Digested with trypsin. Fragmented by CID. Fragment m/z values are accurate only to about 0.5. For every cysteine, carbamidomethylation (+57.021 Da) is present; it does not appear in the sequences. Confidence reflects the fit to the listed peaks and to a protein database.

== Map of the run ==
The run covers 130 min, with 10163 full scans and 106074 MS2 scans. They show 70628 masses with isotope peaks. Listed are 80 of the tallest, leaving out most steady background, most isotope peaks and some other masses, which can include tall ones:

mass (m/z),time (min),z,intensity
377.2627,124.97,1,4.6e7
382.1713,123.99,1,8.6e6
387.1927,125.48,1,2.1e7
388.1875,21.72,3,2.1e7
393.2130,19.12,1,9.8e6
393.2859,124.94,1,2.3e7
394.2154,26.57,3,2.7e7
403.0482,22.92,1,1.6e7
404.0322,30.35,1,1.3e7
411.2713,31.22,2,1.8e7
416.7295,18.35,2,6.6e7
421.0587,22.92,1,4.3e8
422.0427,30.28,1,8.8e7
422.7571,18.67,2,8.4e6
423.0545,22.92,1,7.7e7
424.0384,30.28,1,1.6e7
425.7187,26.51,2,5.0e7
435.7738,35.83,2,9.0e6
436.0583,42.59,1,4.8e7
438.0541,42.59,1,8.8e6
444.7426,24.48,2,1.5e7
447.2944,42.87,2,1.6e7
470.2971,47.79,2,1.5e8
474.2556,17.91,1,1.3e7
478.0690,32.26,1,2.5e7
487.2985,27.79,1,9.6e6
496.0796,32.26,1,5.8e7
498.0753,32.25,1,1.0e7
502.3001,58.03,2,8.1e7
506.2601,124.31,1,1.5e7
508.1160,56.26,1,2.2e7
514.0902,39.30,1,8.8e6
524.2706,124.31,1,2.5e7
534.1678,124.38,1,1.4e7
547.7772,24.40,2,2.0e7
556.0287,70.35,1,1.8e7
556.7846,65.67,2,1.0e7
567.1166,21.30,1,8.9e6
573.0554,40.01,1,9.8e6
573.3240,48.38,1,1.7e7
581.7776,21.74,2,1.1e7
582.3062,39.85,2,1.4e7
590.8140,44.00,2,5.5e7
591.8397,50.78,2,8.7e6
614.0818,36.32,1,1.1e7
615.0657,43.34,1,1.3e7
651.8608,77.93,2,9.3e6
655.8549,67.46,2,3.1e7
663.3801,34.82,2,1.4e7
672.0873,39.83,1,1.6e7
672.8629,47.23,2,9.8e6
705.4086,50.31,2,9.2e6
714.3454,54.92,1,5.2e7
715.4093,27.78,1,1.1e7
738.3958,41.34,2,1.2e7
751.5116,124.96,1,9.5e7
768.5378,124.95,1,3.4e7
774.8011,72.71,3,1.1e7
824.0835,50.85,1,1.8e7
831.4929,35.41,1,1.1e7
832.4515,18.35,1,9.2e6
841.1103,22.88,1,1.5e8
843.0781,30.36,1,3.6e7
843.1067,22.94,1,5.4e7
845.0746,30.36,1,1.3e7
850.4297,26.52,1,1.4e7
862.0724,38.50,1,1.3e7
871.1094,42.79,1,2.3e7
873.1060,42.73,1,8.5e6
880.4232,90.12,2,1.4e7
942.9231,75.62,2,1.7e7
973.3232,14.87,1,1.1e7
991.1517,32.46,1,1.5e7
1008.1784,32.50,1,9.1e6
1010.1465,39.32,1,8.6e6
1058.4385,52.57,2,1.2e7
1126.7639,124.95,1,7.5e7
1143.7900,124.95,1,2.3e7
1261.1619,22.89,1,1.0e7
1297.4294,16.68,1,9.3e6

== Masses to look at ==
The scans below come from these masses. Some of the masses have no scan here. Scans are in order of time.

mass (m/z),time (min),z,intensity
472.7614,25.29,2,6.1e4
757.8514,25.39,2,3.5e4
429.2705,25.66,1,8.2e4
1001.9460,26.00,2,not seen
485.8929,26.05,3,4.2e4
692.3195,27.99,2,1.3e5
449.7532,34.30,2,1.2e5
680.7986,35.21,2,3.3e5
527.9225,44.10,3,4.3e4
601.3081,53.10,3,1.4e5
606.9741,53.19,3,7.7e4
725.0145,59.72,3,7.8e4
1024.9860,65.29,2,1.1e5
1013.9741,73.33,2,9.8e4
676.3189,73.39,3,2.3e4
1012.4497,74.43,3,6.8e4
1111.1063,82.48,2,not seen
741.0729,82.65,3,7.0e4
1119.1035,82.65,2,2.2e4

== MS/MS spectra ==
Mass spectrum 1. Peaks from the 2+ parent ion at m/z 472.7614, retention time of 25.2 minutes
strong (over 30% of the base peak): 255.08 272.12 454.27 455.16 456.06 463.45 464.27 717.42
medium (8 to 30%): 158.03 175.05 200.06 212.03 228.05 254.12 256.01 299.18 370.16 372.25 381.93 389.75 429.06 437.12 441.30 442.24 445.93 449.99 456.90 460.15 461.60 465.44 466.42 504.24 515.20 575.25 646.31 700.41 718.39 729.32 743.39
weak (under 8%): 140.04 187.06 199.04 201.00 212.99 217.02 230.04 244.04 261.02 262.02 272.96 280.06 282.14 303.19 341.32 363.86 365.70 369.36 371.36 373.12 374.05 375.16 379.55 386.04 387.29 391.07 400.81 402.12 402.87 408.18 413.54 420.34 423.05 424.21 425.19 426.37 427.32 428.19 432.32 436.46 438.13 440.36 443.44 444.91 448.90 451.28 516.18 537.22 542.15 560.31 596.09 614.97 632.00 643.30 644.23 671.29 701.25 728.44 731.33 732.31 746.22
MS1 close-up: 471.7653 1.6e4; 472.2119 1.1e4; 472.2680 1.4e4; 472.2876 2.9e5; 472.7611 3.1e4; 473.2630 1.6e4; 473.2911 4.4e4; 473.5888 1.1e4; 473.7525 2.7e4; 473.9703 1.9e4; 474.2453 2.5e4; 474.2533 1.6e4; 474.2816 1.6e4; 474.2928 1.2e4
Match: NLAAAETVR, secure, 99%
Fragment annotation: {"158.03": "y1-NH3", "175.05": "y1", "200.06": "a2", "228.05": "b2", "282.14": "b3-NH3", "299.18": "b3", "370.16": "b4", "375.16": "y3", "441.30": "b5", "463.45": "p-H2O²⁺", "504.24": "y4", "575.25": "y5", "646.31": "y6", "671.29": "b7", "717.42": "y7", "718.39": "y7 iso1"}

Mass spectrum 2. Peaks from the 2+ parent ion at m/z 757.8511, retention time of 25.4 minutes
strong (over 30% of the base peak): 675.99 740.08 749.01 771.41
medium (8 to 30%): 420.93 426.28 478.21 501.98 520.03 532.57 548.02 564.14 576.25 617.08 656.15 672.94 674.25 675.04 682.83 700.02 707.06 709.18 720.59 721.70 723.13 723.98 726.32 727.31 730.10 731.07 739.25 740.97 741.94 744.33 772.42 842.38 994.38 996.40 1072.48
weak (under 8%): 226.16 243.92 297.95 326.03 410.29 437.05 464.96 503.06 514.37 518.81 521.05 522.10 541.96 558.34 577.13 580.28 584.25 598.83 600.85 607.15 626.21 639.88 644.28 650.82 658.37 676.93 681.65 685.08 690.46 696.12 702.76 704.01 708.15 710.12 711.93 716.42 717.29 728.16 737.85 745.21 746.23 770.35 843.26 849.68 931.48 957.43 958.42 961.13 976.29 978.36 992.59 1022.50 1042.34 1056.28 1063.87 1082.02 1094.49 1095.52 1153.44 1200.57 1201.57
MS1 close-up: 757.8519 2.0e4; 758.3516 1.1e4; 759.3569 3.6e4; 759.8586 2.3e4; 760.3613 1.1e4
Match: QGEQDDAPPTTVEK, secure, 99%
Fragment annotation: {"297.95": "b3-NH3", "426.28": "b4-NH3", "558.34": "b5", "656.15": "b6-NH3", "674.25": "y6", "726.32": "b7-H2O", "727.31": "b7-NH3", "728.16": "b7-NH3 iso1", "744.33": "b7", "745.21": "b7 iso1", "749.01": "p-H2O²⁺", "771.41": "y7", "772.42": "y7 iso1", "842.38": "y8", "843.26": "y8 iso1", "957.43": "y9", "1072.48": "y10", "1200.57": "y11", "1201.57": "y11 iso1"}

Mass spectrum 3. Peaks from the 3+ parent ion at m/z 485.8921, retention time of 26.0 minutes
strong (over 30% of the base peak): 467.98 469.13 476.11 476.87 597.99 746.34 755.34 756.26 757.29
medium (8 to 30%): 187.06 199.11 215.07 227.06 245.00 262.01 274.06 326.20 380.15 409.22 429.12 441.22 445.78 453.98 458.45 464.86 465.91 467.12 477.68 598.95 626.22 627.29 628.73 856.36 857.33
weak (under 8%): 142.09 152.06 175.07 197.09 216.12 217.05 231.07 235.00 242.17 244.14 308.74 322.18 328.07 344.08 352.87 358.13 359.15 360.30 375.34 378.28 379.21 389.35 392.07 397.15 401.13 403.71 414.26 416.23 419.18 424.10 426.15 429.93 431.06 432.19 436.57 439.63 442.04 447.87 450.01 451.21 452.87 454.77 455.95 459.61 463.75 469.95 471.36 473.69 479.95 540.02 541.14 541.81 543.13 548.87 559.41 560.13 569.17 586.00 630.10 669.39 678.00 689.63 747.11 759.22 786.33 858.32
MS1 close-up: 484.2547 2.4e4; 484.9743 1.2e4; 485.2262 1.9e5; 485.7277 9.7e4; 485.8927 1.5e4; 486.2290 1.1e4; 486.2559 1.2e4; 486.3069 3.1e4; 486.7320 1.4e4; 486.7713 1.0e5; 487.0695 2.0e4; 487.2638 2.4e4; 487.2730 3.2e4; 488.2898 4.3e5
Match: TCLLQNDHDPSR, favoured, 75%
Fragment annotation: {"175.07": "y1", "262.01": "b2 or y2", "597.99": "y10²⁺ or b10²⁺"}

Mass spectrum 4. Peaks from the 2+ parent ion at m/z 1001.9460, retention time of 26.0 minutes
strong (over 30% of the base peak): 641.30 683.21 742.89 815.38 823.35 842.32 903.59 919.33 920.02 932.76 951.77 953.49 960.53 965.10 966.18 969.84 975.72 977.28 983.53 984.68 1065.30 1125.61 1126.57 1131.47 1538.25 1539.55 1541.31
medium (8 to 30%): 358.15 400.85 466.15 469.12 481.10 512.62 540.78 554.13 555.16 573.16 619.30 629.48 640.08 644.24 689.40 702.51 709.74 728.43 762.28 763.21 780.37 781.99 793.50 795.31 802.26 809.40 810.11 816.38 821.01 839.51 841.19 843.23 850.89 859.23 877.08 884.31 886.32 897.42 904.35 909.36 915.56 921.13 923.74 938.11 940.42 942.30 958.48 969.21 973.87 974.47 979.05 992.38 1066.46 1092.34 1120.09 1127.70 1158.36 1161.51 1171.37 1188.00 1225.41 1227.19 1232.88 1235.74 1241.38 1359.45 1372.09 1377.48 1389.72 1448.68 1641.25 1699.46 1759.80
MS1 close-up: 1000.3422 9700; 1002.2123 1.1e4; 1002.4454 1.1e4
Match: SPSPADGDDTSSAPSTGTQPK, favoured, 75%
Fragment annotation: {"555.16": "b6", "815.38": "y8", "842.32": "b9", "843.23": "b9 iso1", "886.32": "y9", "958.48": "y20²⁺", "1161.51": "y12", "1448.68": "y15", "1759.80": "b19"}

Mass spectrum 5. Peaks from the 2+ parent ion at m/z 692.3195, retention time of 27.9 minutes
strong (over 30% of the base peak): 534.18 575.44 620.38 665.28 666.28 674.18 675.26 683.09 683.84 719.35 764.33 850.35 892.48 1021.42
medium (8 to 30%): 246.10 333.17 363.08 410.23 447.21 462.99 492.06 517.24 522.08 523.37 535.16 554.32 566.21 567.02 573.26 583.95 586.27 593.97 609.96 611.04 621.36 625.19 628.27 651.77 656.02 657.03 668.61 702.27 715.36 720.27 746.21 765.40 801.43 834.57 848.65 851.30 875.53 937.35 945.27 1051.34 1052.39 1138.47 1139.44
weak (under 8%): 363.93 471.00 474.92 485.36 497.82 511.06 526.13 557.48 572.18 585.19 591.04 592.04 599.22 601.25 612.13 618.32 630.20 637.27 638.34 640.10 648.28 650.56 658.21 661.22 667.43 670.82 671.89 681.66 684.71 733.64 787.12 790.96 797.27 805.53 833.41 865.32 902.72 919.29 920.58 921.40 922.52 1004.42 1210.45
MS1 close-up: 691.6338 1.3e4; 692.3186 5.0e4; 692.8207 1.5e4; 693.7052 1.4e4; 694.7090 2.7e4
Match: AYQEQVMSNSAR, secure, 99%
Fragment annotation: {"246.10": "y2", "333.17": "y3", "363.08": "b3", "447.21": "y4", "492.06": "b4", "517.24": "y5-NH3", "534.18": "y5", "535.16": "y5 iso1", "575.44": "y10²⁺", "620.38": "b5", "621.36": "b5 iso1", "665.28": "y6", "666.28": "y6 iso1", "683.09": "p-H2O²⁺", "702.27": "b6-NH3", "719.35": "b6", "720.27": "b6 iso1", "764.33": "y7", "765.40": "y7 iso1", "833.41": "b7-NH3", "850.35": "b7", "851.30": "b7 iso1", "892.48": "y8", "919.29": "b8-H2O", "937.35": "b8", "1004.42": "y9-NH3", "1021.42": "y9", "1051.34": "b9", "1052.39": "b9 iso1", "1138.47": "b10", "1139.44": "b10 iso1"}

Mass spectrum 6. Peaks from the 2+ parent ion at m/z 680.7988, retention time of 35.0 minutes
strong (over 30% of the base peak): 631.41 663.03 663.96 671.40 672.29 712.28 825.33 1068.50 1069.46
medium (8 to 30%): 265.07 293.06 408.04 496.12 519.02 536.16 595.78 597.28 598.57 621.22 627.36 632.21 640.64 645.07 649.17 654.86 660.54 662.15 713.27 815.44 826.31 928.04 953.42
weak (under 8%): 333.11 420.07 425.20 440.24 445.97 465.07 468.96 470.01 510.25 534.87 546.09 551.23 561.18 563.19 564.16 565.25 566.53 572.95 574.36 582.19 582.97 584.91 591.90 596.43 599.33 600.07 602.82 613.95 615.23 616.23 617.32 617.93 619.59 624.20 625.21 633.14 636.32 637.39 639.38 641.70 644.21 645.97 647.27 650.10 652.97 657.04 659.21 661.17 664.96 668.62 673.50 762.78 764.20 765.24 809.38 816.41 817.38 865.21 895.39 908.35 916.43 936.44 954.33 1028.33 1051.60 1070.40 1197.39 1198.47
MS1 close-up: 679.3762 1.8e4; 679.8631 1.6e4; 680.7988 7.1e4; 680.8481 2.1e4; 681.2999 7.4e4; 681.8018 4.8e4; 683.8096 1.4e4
Match: YEDQIDTYGEK, secure, 99%
Fragment annotation: {"265.07": "a2", "293.06": "b2", "333.11": "y3", "408.04": "b3", "496.12": "y4", "519.02": "b4-NH3", "536.16": "b4", "597.28": "y5", "621.22": "a5", "649.17": "b5", "650.10": "b5 iso1", "671.40": "p-H2O²⁺", "712.28": "y6", "713.27": "y6 iso1", "764.20": "b6", "825.33": "y7", "826.31": "y7 iso1", "936.44": "y8-NH3", "953.42": "y8", "954.33": "y8 iso1", "1028.33": "b8", "1068.50": "y9", "1069.46": "y9 iso1"}

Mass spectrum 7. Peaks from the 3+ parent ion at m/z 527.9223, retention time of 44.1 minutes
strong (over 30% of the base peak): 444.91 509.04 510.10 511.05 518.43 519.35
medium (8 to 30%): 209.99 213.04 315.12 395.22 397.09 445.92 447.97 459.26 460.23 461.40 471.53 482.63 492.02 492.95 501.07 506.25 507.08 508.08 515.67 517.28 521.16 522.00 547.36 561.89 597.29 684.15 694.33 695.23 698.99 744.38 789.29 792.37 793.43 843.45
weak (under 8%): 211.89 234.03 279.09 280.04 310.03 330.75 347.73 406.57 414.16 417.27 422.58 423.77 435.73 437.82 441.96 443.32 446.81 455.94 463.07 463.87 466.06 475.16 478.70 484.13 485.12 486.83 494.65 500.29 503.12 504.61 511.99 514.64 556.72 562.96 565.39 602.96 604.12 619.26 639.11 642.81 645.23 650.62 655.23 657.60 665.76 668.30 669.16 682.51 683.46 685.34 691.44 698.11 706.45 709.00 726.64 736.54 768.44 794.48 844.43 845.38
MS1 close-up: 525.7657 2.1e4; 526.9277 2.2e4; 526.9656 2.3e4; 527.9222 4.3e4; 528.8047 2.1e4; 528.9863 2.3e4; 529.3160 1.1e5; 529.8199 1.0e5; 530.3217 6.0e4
Match: RPGDYAEVFSDPTK, secure, 98%
Fragment annotation: {"395.22": "b7²⁺", "397.09": "y7²⁺", "444.91": "b8²⁺", "460.23": "y4", "518.43": "b9²⁺", "547.36": "y5", "561.89": "b10²⁺", "694.33": "y6", "695.23": "y6 iso1", "789.29": "b7"}

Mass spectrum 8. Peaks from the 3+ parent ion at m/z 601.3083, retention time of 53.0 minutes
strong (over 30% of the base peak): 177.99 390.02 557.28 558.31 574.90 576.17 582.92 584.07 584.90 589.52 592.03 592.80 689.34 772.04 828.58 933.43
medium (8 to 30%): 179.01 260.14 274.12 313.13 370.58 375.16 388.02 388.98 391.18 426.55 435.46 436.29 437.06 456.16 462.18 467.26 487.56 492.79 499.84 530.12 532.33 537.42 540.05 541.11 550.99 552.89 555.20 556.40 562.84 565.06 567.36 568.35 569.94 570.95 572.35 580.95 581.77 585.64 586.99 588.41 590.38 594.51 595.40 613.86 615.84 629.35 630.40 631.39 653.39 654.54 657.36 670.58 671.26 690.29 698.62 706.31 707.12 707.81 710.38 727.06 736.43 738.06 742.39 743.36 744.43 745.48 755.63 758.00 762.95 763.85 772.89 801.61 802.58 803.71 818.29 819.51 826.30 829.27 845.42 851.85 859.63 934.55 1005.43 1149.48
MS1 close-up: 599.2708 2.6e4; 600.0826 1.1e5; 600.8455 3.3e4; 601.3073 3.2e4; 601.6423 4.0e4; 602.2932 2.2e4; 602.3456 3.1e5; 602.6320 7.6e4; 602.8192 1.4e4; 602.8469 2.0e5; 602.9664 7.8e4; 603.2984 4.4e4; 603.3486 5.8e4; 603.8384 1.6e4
Match: TRPNALSEDEINAMLK, secure, 99%
Fragment annotation: {"177.99": "b3²⁺", "260.14": "y2", "435.46": "b8²⁺", "462.18": "y4", "467.26": "y8²⁺", "492.79": "b9²⁺", "557.28": "b10²⁺", "576.17": "y5", "595.40": "p-H2O³⁺", "613.86": "b11²⁺", "653.39": "b6", "654.54": "b6 iso1", "689.34": "y6", "690.29": "y6 iso1", "706.31": "b13²⁺", "772.04": "b14²⁺", "818.29": "y7", "828.58": "b15²⁺", "933.43": "y8", "934.55": "y8 iso1", "1149.48": "y10"}

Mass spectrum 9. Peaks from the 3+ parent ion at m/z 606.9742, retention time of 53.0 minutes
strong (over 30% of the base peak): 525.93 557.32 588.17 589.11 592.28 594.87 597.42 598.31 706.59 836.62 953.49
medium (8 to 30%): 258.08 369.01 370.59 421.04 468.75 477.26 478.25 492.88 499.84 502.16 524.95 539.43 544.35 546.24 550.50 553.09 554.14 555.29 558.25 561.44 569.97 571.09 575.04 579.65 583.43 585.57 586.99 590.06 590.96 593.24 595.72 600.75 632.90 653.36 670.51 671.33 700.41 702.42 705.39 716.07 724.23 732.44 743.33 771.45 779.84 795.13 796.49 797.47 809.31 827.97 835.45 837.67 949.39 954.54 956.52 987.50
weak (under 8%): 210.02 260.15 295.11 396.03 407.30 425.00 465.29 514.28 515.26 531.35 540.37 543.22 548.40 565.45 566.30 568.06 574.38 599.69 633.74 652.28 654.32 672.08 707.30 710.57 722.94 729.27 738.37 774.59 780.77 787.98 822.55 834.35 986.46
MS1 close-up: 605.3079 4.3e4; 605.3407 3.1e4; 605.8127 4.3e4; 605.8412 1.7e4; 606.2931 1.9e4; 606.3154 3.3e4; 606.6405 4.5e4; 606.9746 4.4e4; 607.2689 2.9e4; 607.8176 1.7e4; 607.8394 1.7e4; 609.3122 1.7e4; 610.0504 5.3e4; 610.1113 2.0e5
Match: TRPNALSEDEINAM[Oxidation]LK at M+1, secure, 99%
Fragment annotation: {"258.08": "b2", "260.15": "y2", "407.30": "y3", "478.25": "y4", "492.88": "b9²⁺", "557.32": "b10²⁺", "583.43": "y10²⁺", "592.28": "y5", "593.24": "y5 iso1", "600.75": "p-H2O³⁺", "653.36": "b6", "654.32": "b6 iso1", "705.39": "y6", "706.59": "b13²⁺", "732.44": "y13²⁺", "779.84": "b14²⁺", "834.35": "y7", "836.62": "b15²⁺", "949.39": "y8"}

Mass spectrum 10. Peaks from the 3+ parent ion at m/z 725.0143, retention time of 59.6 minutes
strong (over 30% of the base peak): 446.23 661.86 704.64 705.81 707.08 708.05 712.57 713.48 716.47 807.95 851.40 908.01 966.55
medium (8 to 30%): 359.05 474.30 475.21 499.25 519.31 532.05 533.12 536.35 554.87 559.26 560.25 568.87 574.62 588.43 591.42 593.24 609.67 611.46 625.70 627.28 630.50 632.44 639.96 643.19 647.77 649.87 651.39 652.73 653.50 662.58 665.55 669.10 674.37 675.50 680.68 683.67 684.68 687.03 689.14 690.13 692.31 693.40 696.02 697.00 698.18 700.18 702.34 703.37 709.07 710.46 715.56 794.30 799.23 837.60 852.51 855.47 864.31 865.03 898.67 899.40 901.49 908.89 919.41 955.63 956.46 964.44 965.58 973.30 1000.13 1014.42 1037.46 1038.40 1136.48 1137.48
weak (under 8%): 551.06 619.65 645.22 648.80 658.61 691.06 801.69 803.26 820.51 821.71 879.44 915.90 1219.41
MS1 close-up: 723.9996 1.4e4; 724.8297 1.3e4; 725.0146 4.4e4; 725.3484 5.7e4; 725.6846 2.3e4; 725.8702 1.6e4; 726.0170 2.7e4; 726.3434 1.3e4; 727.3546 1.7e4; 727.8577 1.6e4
Match: LEEQAEHGGGGAWEYLSLAR, secure, 99%
Fragment annotation: {"359.05": "y3", "446.23": "y4", "533.12": "b11²⁺", "559.26": "y5", "568.87": "b12²⁺", "661.86": "b13²⁺", "669.10": "y13²⁺", "700.18": "b6", "801.69": "y15²⁺", "807.95": "b15²⁺", "837.60": "y16²⁺", "851.40": "y7", "852.51": "y7 iso1", "864.31": "b16²⁺", "901.49": "y17²⁺", "908.01": "b17²⁺", "964.44": "b18²⁺", "1000.13": "b19²⁺", "1037.46": "y8", "1038.40": "y8 iso1", "1136.48": "b12", "1137.48": "b12 iso1"}

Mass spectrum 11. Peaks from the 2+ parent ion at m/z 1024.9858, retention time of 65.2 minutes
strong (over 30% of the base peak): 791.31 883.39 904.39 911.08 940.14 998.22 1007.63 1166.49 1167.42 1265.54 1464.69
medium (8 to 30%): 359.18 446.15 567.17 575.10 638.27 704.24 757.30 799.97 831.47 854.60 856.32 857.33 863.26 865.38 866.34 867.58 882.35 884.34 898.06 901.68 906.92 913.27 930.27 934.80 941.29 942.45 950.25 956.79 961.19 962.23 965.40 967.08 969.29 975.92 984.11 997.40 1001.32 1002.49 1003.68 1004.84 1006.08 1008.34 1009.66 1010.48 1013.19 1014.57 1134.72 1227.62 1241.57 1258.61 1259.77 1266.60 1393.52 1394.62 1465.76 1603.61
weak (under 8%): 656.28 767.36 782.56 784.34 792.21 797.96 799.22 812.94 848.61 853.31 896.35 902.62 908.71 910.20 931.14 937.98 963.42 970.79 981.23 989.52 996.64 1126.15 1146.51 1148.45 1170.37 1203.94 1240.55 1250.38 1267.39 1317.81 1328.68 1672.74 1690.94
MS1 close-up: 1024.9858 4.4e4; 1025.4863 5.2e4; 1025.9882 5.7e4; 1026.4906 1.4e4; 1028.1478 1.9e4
Match: EVLNEAQVFDLSEESPDK, secure, 99%
Fragment annotation: {"359.18": "y3", "446.15": "y4", "567.17": "b5-H2O", "575.10": "y5", "638.27": "b6-H2O", "656.28": "b6", "704.24": "y6", "767.36": "b7-NH3", "784.34": "b7", "791.31": "y7", "792.21": "y7 iso1", "854.60": "y15²⁺", "865.38": "b8-H2O", "883.39": "b8", "884.34": "b8 iso1", "904.39": "y8", "911.08": "y16²⁺", "1148.45": "y10-H2O", "1166.49": "y10", "1167.42": "y10 iso1", "1240.55": "b11-H2O", "1241.57": "b11-NH3", "1258.61": "b11", "1259.77": "b11 iso1", "1265.54": "y11", "1266.60": "y11 iso1", "1328.68": "b12-NH3", "1393.52": "y12", "1394.62": "y12 iso1", "1464.69": "y13", "1465.76": "y13 iso1", "1603.61": "b14", "1672.74": "b15-H2O"}

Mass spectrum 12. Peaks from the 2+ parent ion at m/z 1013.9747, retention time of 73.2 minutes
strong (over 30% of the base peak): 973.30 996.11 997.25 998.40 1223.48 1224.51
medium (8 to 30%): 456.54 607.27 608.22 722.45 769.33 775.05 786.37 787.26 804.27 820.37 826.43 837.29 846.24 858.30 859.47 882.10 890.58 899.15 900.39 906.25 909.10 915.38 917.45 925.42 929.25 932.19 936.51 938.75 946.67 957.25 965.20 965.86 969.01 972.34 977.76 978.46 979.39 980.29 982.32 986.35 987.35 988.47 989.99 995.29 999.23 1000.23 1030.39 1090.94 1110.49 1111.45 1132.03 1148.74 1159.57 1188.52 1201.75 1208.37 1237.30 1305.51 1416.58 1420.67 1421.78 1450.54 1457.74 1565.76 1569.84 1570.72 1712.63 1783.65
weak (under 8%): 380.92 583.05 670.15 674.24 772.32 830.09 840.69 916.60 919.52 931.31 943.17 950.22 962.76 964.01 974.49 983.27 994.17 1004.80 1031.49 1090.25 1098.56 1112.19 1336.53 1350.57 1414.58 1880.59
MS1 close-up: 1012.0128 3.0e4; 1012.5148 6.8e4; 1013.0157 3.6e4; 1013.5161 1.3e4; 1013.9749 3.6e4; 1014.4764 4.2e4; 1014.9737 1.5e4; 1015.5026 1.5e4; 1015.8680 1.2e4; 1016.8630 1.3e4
Match: AGSVFDNILICDDPEYAK, secure, 99%
Fragment annotation: {"380.92": "y3", "607.27": "y5", "674.24": "b7-NH3", "722.45": "y6", "786.37": "b8-H2O", "804.27": "b8", "837.29": "y7", "917.45": "b9", "950.22": "y16²⁺", "978.46": "y17²⁺", "979.39": "y8-H2O", "980.29": "y8-NH3", "997.25": "y8", "998.40": "y8 iso1", "1004.80": "p-H2O²⁺", "1030.39": "b10", "1031.49": "b10 iso1", "1110.49": "y9", "1111.45": "y9 iso1", "1223.48": "y10", "1224.51": "y10 iso1", "1305.51": "b12", "1336.53": "y11", "1420.67": "b13", "1421.78": "b13 iso1", "1450.54": "y12", "1565.76": "y13", "1712.63": "y14"}

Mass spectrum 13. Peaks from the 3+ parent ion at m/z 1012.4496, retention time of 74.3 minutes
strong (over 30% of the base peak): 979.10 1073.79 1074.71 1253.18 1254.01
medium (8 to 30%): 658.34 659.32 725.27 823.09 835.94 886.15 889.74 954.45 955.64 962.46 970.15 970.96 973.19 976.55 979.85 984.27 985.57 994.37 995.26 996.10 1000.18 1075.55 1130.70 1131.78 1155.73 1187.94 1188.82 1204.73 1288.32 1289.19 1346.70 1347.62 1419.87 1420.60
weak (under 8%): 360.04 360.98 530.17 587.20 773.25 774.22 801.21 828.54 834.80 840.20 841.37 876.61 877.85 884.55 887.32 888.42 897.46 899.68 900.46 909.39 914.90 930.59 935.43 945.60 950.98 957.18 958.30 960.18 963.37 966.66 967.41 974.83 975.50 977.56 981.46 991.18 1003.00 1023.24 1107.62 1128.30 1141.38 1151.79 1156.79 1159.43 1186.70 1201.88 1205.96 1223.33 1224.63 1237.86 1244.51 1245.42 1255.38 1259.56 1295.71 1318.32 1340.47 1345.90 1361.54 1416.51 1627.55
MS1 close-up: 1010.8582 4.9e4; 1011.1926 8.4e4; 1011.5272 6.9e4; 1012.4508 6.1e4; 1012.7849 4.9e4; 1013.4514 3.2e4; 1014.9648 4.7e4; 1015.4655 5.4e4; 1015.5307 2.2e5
Match: VPFDAPPVAEFTHGGSCVYYDGWYDGK at M+1, uncertain, 60%
Fragment annotation: {"530.17": "b5", "725.27": "y6", "835.94": "y22³⁺", "979.10": "y26³⁺", "1155.73": "b21²⁺", "1204.73": "y21²⁺", "1253.18": "y22²⁺", "1419.87": "y25²⁺"}

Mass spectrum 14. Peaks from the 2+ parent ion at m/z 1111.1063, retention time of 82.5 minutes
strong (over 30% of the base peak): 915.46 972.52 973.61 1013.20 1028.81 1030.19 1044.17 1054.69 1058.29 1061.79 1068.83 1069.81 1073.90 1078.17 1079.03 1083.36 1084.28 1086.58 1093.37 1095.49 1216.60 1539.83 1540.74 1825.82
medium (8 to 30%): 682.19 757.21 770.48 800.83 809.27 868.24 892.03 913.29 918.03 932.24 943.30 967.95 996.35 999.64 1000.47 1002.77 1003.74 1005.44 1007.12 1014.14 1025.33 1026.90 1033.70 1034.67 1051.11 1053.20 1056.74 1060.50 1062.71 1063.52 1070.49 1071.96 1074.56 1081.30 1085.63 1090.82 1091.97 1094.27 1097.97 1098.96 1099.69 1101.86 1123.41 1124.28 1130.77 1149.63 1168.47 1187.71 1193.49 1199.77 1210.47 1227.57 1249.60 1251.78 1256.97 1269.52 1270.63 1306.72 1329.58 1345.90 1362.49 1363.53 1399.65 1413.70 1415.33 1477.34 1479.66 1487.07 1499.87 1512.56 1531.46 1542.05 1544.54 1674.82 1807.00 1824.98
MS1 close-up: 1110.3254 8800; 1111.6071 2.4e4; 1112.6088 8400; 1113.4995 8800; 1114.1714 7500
Match: LPADPSTPIIMIGPGTGLAPFR, probable, 90%
Fragment annotation: {"682.19": "b7", "770.48": "y15²⁺", "915.46": "y9", "972.52": "y10", "973.61": "y10 iso1", "1005.44": "b10", "1054.69": "y21²⁺", "1085.63": "y11", "1216.60": "y12", "1249.60": "b12", "1306.72": "b13", "1329.58": "y13", "1539.83": "y15", "1540.74": "y15 iso1", "1807.00": "y18-H2O", "1824.98": "y18"}

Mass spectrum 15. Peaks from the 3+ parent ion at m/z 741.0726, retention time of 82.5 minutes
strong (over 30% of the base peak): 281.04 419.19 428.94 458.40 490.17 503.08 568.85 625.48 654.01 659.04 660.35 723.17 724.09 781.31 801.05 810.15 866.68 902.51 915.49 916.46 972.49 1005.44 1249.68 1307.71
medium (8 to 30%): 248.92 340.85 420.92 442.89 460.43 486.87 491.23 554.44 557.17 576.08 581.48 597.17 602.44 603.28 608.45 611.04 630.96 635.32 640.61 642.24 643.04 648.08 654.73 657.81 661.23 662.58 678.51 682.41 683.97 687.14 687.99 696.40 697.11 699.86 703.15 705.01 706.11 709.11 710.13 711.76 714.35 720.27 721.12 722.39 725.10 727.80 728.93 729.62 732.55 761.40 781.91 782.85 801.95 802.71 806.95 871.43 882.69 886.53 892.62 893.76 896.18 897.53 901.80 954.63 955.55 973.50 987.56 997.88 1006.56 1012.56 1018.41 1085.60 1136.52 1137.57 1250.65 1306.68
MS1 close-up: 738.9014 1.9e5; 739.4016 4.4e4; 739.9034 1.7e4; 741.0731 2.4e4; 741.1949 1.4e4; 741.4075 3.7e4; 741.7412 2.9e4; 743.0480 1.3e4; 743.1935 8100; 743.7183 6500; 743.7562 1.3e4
The same neutral mass as scan 14, in a different charge state and at about the same time. Recurring here: scan 14's b10, b12, b13, y9, y10 and y11.
Match: LPADPSTPIIMIGPGTGLAPFR, secure, 99%
Fragment annotation: {"419.19": "y3", "458.40": "y9²⁺", "486.87": "y10²⁺", "490.17": "y4", "491.23": "y4 iso1", "568.85": "b11²⁺", "603.28": "y5", "625.48": "b12²⁺", "654.01": "b13²⁺", "660.35": "y6", "661.23": "y6 iso1", "761.40": "y7", "781.31": "b16²⁺", "801.05": "b17-H2O²⁺", "810.15": "b17²⁺", "866.68": "b18²⁺", "915.49": "y9", "916.46": "y9 iso1", "972.49": "y10", "973.50": "y10 iso1", "987.56": "b10-H2O", "1005.44": "b10", "1006.56": "b10 iso1", "1085.60": "y11", "1136.52": "b11", "1137.57": "b11 iso1", "1249.68": "b12", "1250.65": "b12 iso1", "1306.68": "b13"}

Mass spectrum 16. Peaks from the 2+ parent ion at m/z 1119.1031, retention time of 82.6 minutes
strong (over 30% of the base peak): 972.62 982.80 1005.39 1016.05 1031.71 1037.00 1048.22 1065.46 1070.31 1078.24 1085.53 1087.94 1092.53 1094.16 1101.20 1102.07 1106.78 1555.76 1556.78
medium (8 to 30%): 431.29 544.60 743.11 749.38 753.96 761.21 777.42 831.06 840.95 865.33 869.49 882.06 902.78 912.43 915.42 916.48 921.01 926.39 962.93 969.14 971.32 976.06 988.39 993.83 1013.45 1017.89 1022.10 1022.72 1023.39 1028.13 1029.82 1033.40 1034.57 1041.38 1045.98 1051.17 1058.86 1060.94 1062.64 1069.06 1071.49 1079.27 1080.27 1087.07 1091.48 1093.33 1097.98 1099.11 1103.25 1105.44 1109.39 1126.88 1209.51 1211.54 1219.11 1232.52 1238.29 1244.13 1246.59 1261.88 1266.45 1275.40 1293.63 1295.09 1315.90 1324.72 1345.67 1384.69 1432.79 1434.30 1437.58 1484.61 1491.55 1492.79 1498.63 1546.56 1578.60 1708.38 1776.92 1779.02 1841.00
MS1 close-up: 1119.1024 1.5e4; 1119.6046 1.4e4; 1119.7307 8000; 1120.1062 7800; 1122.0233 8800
Relative to scan 14, the neutral mass is about 15.99 Da heavier. Recurring here: that scan's b10, y9, y10 and y11. Shifted by that mass, divided by the ion's charge: that scan's y12 to 1232.52, y13 to 1345.67, y15 to 1555.76, y18 to 1841.00, y21²⁺ to 1062.64.
Match: LPADPSTPIIM[Oxidation]IGPGTGLAPFR, probable, 90%
Fragment annotation: {"761.21": "b8-H2O or y7", "915.42": "y9", "916.48": "y9 iso1", "921.01": "y18²⁺", "972.62": "y10", "1005.39": "b10", "1062.64": "y21²⁺", "1085.53": "y11", "1232.52": "y12", "1345.67": "y13", "1555.76": "y15", "1556.78": "y15 iso1", "1841.00": "y18"}

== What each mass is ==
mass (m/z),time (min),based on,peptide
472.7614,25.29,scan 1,NLAAAETVR
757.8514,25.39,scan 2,QGEQDDAPPTTVEK
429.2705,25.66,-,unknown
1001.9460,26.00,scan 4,SPSPADGDDTSSAPSTGTQPK (uncertain)
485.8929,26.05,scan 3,TCLLQNDHDPSR (uncertain)
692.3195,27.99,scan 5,AYQEQVMSNSAR
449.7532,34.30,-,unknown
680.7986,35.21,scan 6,YEDQIDTYGEK
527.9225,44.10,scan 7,RPGDYAEVFSDPTK
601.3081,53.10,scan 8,TRPNALSEDEINAMLK
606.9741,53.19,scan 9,TRPNALSEDEINAM[Oxidation]LK at M+1
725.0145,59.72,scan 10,LEEQAEHGGGGAWEYLSLAR
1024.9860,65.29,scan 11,EVLNEAQVFDLSEESPDK
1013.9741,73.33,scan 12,AGSVFDNILICDDPEYAK
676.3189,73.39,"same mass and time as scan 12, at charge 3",AGSVFDNILICDDPEYAK
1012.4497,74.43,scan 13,VPFDAPPVAEFTHGGSCVYYDGWYDGK at M+1 (uncertain)
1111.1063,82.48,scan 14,LPADPSTPIIMIGPGTGLAPFR
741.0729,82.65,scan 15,LPADPSTPIIMIGPGTGLAPFR
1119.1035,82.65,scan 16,LPADPSTPIIM[Oxidation]IGPGTGLAPFR